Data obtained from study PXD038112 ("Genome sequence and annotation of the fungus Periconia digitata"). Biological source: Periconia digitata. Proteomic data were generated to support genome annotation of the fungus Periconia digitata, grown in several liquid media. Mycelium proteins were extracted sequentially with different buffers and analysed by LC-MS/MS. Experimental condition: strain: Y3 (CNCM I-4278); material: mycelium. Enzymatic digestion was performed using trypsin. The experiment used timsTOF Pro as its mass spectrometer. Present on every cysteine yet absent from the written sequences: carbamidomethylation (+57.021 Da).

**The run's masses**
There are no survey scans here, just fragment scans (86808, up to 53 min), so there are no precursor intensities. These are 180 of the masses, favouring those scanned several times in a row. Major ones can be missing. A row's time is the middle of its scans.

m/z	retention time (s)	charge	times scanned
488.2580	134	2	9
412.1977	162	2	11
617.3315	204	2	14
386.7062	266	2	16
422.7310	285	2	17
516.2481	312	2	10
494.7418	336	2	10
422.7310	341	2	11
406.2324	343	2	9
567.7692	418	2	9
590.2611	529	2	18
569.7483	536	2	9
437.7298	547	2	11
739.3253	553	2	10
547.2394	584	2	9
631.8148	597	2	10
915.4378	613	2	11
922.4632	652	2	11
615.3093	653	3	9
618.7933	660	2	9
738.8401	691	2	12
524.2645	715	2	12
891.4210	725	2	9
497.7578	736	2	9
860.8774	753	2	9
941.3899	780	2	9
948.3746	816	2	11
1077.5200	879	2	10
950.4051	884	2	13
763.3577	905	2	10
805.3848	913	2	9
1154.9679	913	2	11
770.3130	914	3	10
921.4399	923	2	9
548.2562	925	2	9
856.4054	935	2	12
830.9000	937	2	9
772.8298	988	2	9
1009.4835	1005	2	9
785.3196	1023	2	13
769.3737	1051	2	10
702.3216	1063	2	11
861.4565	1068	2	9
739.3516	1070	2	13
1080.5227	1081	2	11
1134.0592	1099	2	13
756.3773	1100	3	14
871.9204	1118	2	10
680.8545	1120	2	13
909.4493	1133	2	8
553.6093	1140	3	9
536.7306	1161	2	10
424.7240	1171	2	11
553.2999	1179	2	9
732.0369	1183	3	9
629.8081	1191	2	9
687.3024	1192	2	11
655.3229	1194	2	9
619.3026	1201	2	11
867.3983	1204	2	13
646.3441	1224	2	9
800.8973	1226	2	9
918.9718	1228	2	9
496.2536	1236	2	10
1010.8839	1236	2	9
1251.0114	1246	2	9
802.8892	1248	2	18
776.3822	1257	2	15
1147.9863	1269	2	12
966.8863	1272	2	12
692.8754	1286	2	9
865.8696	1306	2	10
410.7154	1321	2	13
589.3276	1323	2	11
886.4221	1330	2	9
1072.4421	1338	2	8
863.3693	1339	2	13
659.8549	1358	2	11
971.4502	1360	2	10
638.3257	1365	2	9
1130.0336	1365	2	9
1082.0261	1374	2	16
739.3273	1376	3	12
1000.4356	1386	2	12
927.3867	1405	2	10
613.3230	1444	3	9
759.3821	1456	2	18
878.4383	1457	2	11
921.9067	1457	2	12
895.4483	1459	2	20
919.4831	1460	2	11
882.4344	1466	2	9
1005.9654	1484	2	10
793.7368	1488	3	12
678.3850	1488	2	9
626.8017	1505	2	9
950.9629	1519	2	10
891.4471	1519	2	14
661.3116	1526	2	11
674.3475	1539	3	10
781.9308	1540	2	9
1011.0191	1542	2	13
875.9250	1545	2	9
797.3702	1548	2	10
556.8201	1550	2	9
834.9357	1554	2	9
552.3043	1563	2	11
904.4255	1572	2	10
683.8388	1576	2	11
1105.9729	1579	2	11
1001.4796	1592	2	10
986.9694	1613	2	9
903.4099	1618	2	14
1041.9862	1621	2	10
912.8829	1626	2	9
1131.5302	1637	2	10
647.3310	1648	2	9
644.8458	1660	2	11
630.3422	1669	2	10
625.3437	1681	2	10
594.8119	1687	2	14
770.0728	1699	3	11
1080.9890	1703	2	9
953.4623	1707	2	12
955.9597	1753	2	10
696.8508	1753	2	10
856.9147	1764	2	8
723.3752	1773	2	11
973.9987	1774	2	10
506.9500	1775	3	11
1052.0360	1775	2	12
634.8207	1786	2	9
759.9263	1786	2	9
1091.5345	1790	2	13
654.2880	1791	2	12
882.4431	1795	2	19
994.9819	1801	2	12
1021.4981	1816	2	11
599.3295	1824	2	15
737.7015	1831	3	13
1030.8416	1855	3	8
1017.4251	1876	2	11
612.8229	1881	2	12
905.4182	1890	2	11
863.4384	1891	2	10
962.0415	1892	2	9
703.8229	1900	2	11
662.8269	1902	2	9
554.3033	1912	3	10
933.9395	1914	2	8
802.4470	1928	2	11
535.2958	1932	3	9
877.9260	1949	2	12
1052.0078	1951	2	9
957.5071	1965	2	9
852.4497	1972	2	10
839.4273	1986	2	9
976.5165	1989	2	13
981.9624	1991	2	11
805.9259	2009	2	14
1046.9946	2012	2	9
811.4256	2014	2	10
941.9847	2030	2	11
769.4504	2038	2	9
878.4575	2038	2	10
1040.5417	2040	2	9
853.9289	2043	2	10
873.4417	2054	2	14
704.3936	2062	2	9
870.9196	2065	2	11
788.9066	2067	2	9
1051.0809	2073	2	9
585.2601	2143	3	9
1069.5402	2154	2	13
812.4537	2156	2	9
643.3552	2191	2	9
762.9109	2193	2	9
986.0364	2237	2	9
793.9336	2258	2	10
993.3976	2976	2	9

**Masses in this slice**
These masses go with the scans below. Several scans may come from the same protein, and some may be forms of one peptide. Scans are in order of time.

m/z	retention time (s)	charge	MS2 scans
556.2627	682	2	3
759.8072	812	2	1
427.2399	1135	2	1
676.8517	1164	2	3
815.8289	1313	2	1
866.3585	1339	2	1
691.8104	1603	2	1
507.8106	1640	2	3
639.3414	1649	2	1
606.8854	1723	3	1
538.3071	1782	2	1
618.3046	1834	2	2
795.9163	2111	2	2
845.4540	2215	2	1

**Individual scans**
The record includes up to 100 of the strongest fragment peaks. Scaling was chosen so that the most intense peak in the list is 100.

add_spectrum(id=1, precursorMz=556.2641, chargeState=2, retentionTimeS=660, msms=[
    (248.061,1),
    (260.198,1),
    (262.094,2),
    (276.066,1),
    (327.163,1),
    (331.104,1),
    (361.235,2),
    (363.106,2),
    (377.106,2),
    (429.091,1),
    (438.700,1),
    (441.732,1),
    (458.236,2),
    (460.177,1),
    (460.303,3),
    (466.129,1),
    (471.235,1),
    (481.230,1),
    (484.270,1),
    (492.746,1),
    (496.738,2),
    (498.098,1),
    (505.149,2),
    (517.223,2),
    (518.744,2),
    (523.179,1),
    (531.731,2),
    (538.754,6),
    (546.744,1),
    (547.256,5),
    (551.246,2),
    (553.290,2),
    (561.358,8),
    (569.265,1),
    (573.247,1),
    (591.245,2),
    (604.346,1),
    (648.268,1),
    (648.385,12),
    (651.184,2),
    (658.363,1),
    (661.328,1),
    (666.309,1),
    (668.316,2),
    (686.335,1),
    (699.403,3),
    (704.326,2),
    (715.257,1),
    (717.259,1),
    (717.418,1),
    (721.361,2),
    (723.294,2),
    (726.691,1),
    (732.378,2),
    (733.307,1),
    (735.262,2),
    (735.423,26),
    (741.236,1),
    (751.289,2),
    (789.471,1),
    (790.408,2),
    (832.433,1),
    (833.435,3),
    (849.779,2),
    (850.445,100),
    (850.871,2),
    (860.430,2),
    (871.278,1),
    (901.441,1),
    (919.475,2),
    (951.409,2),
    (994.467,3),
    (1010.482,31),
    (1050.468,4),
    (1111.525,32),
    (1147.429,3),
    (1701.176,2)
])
Call: TCDSSTVTLK - almost certain, 99%
Protein: Scaffold protein Nfu/NifU N-terminal domain-containing protein (PDIGIT_LOCUS1634, A0A9W4U281)
Peak labels: {"y2": 260.198, "int(CD)": 276.066, "b3": 377.106, "y9-H2O^2": 496.738, "prec-H2O^2": 547.256, "y5": 561.358, "y6": 648.385, "y7-H2O": 717.418, "a7": 723.294, "y7": 735.423, "b7": 751.289, "y8-H2O": 832.433, "y8-NH3": 833.435, "y8": 850.445, "y9": 1010.482, "prec": 1111.525}

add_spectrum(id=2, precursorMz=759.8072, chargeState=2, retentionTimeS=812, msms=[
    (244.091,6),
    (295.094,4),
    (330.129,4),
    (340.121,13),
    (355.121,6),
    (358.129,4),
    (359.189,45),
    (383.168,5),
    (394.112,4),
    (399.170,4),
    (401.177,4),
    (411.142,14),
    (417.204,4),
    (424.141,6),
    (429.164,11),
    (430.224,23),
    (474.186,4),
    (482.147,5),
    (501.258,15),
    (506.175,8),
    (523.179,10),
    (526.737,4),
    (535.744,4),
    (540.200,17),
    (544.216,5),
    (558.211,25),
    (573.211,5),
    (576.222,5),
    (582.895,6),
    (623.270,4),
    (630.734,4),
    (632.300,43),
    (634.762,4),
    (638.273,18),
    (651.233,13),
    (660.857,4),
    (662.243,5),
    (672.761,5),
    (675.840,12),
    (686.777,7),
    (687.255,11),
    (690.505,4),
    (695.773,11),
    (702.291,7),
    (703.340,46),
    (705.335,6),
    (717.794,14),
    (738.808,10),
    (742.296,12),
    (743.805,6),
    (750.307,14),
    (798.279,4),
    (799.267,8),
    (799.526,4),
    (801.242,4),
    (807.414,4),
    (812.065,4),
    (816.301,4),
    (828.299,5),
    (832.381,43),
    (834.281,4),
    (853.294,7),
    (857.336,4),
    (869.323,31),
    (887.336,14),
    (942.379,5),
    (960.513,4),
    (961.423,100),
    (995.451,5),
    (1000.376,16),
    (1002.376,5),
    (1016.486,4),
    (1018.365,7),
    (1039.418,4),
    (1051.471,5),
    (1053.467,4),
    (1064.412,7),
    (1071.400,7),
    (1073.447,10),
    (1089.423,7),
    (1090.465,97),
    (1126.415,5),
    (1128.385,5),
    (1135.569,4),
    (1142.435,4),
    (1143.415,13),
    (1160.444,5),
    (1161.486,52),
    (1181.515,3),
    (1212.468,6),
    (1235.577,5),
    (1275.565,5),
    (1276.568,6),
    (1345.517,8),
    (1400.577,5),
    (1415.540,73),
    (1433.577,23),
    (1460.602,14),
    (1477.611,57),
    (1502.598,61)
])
Call: ENNAEEEAMAAPDK - highly likely, 90%
Protein: mRNA cap guanine-N(7) methyltransferase (PDIGIT_LOCUS4687, A0A9W4XSY1)
Peak labels: {"b2": 244.091, "int(AEE)": 330.129, "b3-H2O": 340.121, "b3": 358.129, "y3": 359.189, "a4": 401.177, "b4": 429.164, "y4": 430.224, "y5": 501.258, "b5-H2O": 540.200, "b5": 558.211, "y6": 632.300, "y12^2": 638.273, "y13-NH3^2": 686.777, "b6": 687.255, "y7": 703.340, "b7-H2O": 798.279, "b7-NH3": 799.267, "b7": 816.301, "y8": 832.381, "b8-H2O": 869.323, "b8": 887.336, "y9": 961.423, "b9-H2O": 1000.376, "b9": 1018.365, "b10-H2O": 1071.400, "y10-NH3": 1073.447, "b10": 1089.423, "y10": 1090.465, "b11-H2O": 1142.435, "b11-NH3": 1143.415, "b11": 1160.444, "y11": 1161.486, "y12": 1275.565, "y12 iso1": 1276.568}

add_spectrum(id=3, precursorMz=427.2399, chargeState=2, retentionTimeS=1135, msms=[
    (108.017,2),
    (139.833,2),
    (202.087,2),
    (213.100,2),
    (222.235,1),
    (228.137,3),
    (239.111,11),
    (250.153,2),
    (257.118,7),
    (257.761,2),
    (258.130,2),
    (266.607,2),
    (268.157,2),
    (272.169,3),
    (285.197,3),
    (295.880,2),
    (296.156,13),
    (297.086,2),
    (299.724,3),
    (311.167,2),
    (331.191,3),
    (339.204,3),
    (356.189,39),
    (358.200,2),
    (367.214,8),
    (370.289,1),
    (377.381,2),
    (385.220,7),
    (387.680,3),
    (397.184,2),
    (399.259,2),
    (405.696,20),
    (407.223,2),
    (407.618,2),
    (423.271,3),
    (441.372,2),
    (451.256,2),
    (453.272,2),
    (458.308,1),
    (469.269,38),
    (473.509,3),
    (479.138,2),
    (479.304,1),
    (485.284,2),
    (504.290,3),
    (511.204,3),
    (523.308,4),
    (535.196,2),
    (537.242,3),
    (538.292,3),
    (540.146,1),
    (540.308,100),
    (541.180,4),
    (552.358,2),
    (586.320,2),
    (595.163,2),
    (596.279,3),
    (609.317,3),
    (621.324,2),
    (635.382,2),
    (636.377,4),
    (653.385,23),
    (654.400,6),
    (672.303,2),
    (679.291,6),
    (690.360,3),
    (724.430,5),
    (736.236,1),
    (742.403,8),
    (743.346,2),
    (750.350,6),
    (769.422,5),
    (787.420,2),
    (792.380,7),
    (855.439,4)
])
Call: unknown

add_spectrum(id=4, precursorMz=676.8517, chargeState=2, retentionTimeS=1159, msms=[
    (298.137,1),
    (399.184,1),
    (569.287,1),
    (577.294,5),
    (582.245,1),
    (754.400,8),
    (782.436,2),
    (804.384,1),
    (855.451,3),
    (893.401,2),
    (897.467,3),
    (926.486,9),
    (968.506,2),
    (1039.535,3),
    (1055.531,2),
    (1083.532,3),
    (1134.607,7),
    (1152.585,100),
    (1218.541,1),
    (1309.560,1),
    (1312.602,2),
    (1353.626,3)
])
Call: TVPEATPNPDALK - highly likely, 90%
Protein: Scaffold protein Nfu/NifU N-terminal domain-containing protein (PDIGIT_LOCUS1634, A0A9W4U281)
Peak labels: {"int(PEA)": 298.137, "int(PEAT)": 399.184, "y7": 754.400, "y8": 855.451, "y9": 926.486, "y10": 1055.531, "y11": 1152.585}

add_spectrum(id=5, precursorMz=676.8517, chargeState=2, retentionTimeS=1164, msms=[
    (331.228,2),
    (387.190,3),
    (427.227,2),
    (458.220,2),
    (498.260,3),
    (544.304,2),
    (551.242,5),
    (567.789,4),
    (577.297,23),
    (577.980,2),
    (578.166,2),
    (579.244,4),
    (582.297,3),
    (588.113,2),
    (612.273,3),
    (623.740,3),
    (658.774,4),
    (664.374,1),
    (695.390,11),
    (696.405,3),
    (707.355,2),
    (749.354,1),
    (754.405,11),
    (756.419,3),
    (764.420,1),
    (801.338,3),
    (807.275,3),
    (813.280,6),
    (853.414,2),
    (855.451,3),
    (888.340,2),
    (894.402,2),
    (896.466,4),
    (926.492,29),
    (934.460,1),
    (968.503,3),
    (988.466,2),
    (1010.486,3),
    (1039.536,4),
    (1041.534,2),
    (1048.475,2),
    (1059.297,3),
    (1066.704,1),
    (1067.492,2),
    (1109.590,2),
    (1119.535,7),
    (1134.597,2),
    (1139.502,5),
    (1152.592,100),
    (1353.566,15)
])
Call: TVPEATPNPDALK - about even, 45% / something unlisted - about even, 55%
Protein: Scaffold protein Nfu/NifU N-terminal domain-containing protein (PDIGIT_LOCUS1634, A0A9W4U281), if the peptide is right
Peak labels: {"y3": 331.228, "b4": 427.227, "b5": 498.260, "y11-H2O^2": 567.789, "y7": 754.405, "y8": 855.451, "y9": 926.492, "y11-H2O": 1134.597, "y11": 1152.592}

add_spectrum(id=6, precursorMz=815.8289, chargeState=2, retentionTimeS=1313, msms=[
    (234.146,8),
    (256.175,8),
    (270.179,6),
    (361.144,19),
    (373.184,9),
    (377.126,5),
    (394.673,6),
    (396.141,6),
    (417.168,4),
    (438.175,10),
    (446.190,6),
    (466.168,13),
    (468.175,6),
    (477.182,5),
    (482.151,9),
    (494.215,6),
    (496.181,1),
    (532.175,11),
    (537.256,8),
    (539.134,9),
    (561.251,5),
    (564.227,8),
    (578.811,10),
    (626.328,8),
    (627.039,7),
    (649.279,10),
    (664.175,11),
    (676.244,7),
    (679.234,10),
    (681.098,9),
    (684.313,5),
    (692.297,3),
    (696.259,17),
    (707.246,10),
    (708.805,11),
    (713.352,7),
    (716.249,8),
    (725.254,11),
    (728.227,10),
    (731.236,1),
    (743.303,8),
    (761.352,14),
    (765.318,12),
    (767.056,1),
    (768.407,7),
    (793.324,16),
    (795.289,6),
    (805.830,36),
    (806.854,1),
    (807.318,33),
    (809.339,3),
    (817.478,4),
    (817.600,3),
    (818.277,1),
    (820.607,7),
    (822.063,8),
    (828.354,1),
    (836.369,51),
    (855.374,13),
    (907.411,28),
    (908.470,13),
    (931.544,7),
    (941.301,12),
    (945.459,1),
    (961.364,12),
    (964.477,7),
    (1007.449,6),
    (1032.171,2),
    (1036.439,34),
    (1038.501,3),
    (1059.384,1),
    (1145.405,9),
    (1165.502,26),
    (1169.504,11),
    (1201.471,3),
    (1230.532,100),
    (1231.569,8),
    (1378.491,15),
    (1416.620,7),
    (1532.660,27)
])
Call: CSFAEEAPSSCVMR - highly likely, 85% / something unlisted - less likely, 15%
Protein: DNA-directed RNA polymerase subunit (PDIGIT_LOCUS10496, A0A9W4XMH1)
Peak labels: {"b3-H2O": 377.126, "a4": 438.175, "b4": 466.168, "y12^2": 692.297, "b7": 795.289, "prec-NH3^2": 807.318, "y7": 836.369, "y8": 907.411, "b9-H2O": 961.364, "y9": 1036.439, "y10": 1165.502}

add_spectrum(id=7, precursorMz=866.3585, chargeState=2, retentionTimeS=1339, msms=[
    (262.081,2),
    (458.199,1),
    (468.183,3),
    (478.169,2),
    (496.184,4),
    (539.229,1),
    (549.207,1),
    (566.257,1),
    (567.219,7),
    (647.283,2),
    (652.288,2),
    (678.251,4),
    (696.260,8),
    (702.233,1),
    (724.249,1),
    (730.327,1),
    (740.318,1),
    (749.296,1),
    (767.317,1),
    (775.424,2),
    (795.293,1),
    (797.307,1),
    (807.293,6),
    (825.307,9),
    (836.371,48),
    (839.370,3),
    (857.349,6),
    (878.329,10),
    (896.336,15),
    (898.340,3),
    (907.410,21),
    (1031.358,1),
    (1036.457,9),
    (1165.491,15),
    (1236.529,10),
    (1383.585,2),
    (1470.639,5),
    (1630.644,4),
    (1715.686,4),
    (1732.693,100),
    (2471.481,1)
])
Against scan 6, this peptide measures about 101.06 Da heavier. Shared peaks include that scan's y7, y8, y9 and y10. Moved by the same mass: scan 6's b4 to 567.219 (b5 here), b7 to 896.336 (b8 here).
Call: TCSFAEEAPSSCVMR - almost certain, 99%
Protein: DNA-directed RNA polymerase subunit (PDIGIT_LOCUS10496, A0A9W4XMH1)
Peak labels: {"b2": 262.081, "b4-H2O": 478.169, "b4": 496.184, "a5": 539.229, "b5-H2O": 549.207, "b5": 567.219, "y5": 652.288, "b6-H2O": 678.251, "b6": 696.260, "a7": 797.307, "b7-H2O": 807.293, "b7": 825.307, "y7": 836.371, "prec-H2O^2": 857.349, "b8-H2O": 878.329, "b8": 896.336, "y8": 907.410, "y9": 1036.457, "y10": 1165.491, "y11": 1236.529, "y12": 1383.585, "y13": 1470.639, "y14": 1630.644}

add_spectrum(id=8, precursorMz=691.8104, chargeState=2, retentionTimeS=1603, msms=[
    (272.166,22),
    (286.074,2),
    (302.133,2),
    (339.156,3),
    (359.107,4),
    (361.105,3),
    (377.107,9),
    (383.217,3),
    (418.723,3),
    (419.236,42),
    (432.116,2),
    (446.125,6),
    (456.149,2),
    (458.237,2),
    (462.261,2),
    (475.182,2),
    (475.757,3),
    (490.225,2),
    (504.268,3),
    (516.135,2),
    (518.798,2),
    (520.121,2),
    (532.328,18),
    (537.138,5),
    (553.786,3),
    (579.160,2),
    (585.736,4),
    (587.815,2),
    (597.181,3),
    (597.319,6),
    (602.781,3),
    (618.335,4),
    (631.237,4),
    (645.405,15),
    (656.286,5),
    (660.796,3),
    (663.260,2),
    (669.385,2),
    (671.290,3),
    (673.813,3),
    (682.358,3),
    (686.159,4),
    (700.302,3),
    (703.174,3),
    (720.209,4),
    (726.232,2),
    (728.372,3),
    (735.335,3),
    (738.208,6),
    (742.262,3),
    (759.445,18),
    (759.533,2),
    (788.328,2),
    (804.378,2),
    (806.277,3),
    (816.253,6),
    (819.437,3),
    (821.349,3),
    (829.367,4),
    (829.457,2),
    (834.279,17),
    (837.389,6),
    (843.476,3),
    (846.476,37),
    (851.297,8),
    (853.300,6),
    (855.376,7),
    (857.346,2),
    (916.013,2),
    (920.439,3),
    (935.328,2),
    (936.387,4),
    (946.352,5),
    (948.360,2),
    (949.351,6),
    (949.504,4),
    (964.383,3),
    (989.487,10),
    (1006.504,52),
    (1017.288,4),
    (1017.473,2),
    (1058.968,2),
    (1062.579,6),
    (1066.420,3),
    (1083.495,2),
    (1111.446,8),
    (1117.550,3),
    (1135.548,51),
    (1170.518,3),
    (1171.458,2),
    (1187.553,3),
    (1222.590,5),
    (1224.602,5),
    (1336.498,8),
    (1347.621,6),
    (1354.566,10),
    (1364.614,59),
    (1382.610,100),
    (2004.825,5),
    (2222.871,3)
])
Call: CSECSNLLFPR - almost certain, 99%
Protein: DNA-directed RNA polymerase subunit (PDIGIT_LOCUS10496, A0A9W4XMH1)
Peak labels: {"y2": 272.166, "b3": 377.107, "y3": 419.236, "b4": 537.138, "y10-H2O^2": 602.781, "y5": 645.405, "b6-H2O": 720.209, "b6": 738.208, "y6": 759.445, "y7-NH3": 829.457, "b7-NH3": 834.279, "y7": 846.476, "b7": 851.297, "a8": 936.387, "b8": 964.383, "y8-NH3": 989.487, "y8": 1006.504, "b9": 1111.446, "y9-H2O": 1117.550, "y9": 1135.548, "y10": 1222.590, "prec": 1382.610}

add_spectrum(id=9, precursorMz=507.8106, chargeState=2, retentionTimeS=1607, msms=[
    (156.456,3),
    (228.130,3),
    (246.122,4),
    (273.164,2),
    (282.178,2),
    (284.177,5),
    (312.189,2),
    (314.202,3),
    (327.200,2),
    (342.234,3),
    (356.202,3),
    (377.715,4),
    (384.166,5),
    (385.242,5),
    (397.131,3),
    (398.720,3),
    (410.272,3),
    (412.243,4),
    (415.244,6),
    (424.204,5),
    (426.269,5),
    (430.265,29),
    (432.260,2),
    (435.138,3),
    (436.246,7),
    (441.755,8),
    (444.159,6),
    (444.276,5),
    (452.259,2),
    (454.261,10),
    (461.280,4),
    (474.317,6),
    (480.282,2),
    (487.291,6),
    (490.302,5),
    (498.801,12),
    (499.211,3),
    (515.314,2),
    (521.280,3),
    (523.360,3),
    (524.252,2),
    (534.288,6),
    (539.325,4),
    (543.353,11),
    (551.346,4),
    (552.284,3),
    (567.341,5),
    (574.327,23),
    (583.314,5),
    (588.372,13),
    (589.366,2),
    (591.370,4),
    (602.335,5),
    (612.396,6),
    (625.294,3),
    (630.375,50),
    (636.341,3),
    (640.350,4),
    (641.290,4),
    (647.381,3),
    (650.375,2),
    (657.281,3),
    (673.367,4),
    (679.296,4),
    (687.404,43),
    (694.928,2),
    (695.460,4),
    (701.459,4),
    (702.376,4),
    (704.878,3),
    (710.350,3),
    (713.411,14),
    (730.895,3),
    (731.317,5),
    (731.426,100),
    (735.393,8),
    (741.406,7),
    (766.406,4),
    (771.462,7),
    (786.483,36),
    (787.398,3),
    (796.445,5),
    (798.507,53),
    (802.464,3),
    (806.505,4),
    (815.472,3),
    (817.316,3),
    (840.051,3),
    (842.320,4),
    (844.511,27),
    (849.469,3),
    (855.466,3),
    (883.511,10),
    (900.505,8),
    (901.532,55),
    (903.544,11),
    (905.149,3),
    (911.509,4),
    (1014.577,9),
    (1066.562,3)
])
Call: LGLTSIPVSK - almost certain, 99%
Protein: Ribosomal protein S8 (PDIGIT_LOCUS9957, A0A9W4UL33)
Peak labels: {"b4": 385.242, "y4": 430.265, "b5-H2O": 454.261, "prec-H2O^2": 498.801, "y5": 543.353, "y6": 630.375, "y7-H2O": 713.411, "y7": 731.426, "y8": 844.511, "y9": 901.532}

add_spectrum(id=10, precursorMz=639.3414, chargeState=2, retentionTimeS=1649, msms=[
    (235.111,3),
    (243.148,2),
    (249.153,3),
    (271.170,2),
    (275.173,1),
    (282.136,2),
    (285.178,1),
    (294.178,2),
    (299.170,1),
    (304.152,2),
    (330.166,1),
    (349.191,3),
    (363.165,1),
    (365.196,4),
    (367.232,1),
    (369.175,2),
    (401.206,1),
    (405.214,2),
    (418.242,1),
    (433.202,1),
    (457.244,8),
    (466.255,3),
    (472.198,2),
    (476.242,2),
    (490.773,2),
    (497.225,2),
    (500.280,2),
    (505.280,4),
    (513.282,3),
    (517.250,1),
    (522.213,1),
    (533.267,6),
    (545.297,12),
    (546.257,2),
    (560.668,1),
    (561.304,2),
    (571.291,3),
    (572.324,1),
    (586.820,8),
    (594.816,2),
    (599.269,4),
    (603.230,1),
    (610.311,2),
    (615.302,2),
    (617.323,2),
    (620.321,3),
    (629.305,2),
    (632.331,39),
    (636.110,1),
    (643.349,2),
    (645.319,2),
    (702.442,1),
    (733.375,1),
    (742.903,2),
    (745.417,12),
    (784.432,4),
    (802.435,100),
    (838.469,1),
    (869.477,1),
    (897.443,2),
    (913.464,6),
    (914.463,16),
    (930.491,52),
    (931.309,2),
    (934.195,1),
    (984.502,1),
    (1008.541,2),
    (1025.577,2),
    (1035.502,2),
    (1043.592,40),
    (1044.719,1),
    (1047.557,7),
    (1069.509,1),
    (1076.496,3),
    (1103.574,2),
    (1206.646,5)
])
Call: AYIQGLSQLER - almost certain, 99%
Protein: Plus3 domain-containing protein (PDIGIT_LOCUS3360, A0A9W4XMB4)
Peak labels: {"b2": 235.111, "int(IQG)": 299.170, "y8-NH3^2": 457.244, "b4": 476.242, "y9-H2O^2": 513.282, "b5": 533.267, "y4": 545.297, "y10-H2O^2": 594.816, "y5-NH3": 615.302, "y5": 632.331, "b7": 733.375, "y6": 745.417, "y7-H2O": 784.432, "y7": 802.435, "y8-NH3": 913.464, "y8": 930.491, "y9-H2O": 1025.577, "y9": 1043.592, "b10": 1103.574, "y10": 1206.646}

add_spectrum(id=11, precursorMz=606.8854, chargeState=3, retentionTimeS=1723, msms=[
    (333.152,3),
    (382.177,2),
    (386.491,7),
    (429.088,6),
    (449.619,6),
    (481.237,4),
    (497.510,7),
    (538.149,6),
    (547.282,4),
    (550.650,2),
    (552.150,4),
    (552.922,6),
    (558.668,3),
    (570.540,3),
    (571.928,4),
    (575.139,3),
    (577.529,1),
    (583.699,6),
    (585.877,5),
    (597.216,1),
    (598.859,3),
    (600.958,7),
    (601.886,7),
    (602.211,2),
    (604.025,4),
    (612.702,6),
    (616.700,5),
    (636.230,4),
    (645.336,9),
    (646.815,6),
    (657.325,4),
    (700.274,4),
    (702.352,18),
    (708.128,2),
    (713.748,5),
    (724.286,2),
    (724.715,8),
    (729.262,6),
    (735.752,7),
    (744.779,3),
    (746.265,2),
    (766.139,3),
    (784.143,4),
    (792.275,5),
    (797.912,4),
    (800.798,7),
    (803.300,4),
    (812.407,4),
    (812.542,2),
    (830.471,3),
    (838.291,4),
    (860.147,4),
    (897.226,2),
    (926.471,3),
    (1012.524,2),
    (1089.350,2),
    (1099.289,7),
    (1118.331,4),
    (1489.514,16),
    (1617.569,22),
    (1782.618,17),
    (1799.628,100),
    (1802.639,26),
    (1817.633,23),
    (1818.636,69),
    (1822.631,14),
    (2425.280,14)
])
Call: no confident match

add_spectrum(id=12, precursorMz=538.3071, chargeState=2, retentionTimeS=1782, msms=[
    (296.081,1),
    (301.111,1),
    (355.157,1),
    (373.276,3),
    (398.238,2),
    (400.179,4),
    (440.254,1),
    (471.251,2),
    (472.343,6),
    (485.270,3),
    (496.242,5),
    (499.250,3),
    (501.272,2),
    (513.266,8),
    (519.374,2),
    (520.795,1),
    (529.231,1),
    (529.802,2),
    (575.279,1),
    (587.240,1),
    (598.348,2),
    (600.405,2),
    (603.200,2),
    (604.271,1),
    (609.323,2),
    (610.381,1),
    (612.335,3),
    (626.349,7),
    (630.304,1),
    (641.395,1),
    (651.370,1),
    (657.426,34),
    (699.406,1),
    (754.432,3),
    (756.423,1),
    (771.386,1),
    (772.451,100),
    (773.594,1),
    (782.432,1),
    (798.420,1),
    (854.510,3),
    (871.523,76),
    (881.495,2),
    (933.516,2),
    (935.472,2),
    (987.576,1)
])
Call: GFVDGQVLLK - almost certain, 99%
Protein: Scaffold protein Nfu/NifU N-terminal domain-containing protein (PDIGIT_LOCUS1634, A0A9W4U281)
Peak labels: {"int(DGQ)": 301.111, "y3": 373.276, "int(GQVL)": 398.238, "int(VDGQ)": 400.179, "y4": 472.343, "prec-NH3^2": 529.802, "b6-NH3": 587.240, "y5": 600.405, "b6": 604.271, "y6": 657.426, "y7-H2O": 754.432, "y7": 772.451, "b8-H2O": 798.420, "y8": 871.523}

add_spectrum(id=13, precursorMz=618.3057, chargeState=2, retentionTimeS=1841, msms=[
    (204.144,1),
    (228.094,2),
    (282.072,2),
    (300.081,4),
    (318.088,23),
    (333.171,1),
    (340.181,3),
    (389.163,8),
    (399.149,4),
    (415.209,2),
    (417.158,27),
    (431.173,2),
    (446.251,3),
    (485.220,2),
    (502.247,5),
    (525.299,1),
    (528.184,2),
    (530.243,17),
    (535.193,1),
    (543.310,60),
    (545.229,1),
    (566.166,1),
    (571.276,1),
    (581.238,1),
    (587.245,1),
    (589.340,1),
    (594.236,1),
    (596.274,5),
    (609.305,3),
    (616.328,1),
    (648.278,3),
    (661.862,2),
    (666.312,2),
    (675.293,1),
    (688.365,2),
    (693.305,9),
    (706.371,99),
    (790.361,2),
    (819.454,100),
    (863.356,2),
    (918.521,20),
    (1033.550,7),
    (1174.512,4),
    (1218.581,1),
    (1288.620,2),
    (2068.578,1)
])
Call: DSDVLYPLEGK - almost certain, 99%
Protein: Plus3 domain-containing protein (PDIGIT_LOCUS3360, A0A9W4XMB4)
Peak labels: {"b3-H2O": 300.081, "b3": 318.088, "y3": 333.171, "int(PLE)": 340.181, "a4": 389.163, "b4-H2O": 399.149, "b4": 417.158, "y4": 446.251, "a5": 502.247, "y5-H2O": 525.299, "b5": 530.243, "y5": 543.310, "prec-H2O^2": 609.305, "b6-H2O": 675.293, "y6-H2O": 688.365, "b6": 693.305, "y6": 706.371, "b7": 790.361, "y7": 819.454, "y8": 918.521, "y9": 1033.550}

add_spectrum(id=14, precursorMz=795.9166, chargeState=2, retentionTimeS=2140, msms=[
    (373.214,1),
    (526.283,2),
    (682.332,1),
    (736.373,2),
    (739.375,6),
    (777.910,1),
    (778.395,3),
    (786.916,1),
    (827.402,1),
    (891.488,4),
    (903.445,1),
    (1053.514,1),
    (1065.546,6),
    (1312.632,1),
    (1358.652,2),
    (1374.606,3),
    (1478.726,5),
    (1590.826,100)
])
Call: LPDSISSLEYLTPR - highly likely, 90%
Protein: Scaffold protein Nfu/NifU N-terminal domain-containing protein (PDIGIT_LOCUS1634, A0A9W4U281)
Peak labels: {"y3": 373.214, "b5": 526.283, "b7-H2O": 682.332, "y13^2": 739.375, "y6": 778.395, "prec-H2O^2": 786.916, "y7": 891.488, "y9": 1065.546, "prec": 1590.826}

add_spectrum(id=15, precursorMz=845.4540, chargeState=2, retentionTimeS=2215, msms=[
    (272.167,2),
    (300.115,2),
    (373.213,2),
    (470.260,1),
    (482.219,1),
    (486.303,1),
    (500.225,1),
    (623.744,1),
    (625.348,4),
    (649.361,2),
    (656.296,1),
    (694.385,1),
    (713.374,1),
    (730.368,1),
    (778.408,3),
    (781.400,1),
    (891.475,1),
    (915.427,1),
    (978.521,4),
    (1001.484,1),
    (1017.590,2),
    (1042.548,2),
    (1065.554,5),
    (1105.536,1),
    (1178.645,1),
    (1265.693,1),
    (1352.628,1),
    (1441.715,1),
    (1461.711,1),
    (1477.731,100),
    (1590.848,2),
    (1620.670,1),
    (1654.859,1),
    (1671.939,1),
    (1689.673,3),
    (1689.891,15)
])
Compared with scan 14, this peptide measures about 99.07 Da heavier. Recurring here: scan 14's y3, y6 and y9. Moved by the same mass: that scan's b5 to 625.348 (b6 here).
Call: VLPDSISSLEYLTPR - almost certain, 99%
Protein: Scaffold protein Nfu/NifU N-terminal domain-containing protein (PDIGIT_LOCUS1634, A0A9W4U281)
Peak labels: {"y2": 272.167, "y3": 373.213, "y4": 486.303, "b6": 625.348, "y5": 649.361, "b7-H2O": 694.385, "y13-H2O^2": 730.368, "y6": 778.408, "b8-H2O": 781.400, "y8": 978.521, "y9": 1065.554, "y10": 1178.645, "y11": 1265.693, "y13": 1477.731, "y14": 1590.848, "prec": 1689.891}

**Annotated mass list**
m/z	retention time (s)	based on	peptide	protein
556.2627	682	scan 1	TCDSSTVTLK	Scaffold protein Nfu/NifU N-terminal domain-containing protein (A0A9W4U281)
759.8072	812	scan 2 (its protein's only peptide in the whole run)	ENNAEEEAMAAPDK	mRNA cap guanine-N(7) methyltransferase (A0A9W4XSY1) (rests on one peptide)
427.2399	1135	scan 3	unassigned	-
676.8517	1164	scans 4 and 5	TVPEATPNPDALK	Scaffold protein Nfu/NifU N-terminal domain-containing protein (A0A9W4U281)
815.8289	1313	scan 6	CSFAEEAPSSCVMR	DNA-directed RNA polymerase subunit (A0A9W4XMH1)
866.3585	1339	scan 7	TCSFAEEAPSSCVMR	DNA-directed RNA polymerase subunit (A0A9W4XMH1)
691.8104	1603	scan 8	CSECSNLLFPR	DNA-directed RNA polymerase subunit (A0A9W4XMH1)
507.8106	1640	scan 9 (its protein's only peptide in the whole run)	LGLTSIPVSK	Ribosomal protein S8 (A0A9W4UL33) (rests on one peptide)
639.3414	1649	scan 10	AYIQGLSQLER	Plus3 domain-containing protein (A0A9W4XMB4)
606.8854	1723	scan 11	unassigned	-
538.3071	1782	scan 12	GFVDGQVLLK	Scaffold protein Nfu/NifU N-terminal domain-containing protein (A0A9W4U281)
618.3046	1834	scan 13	DSDVLYPLEGK	Plus3 domain-containing protein (A0A9W4XMB4)
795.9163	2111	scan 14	LPDSISSLEYLTPR	Scaffold protein Nfu/NifU N-terminal domain-containing protein (A0A9W4U281)
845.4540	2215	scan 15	VLPDSISSLEYLTPR	Scaffold protein Nfu/NifU N-terminal domain-containing protein (A0A9W4U281)

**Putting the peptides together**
- Scans 1, 4, 12, 14 and 15: 5 peptides of Scaffold protein Nfu/NifU N-terminal domain-containing protein (PDIGIT_LOCUS1634, A0A9W4U281). These scans cover residues 97-109, 116-130, 249-258 and 265-274 of its 336 residues. Scan 5 may belong here too.
- Scans 6, 7 and 8: 3 peptides of DNA-directed RNA polymerase subunit (PDIGIT_LOCUS10496, A0A9W4XMH1). These scans cover residues 25-35 and 49-63 of its 133 residues.
- Scans 10 and 13: 2 peptides of Plus3 domain-containing protein (PDIGIT_LOCUS3360, A0A9W4XMB4). These scans cover residues 58-68 and 76-86 of its 591 residues.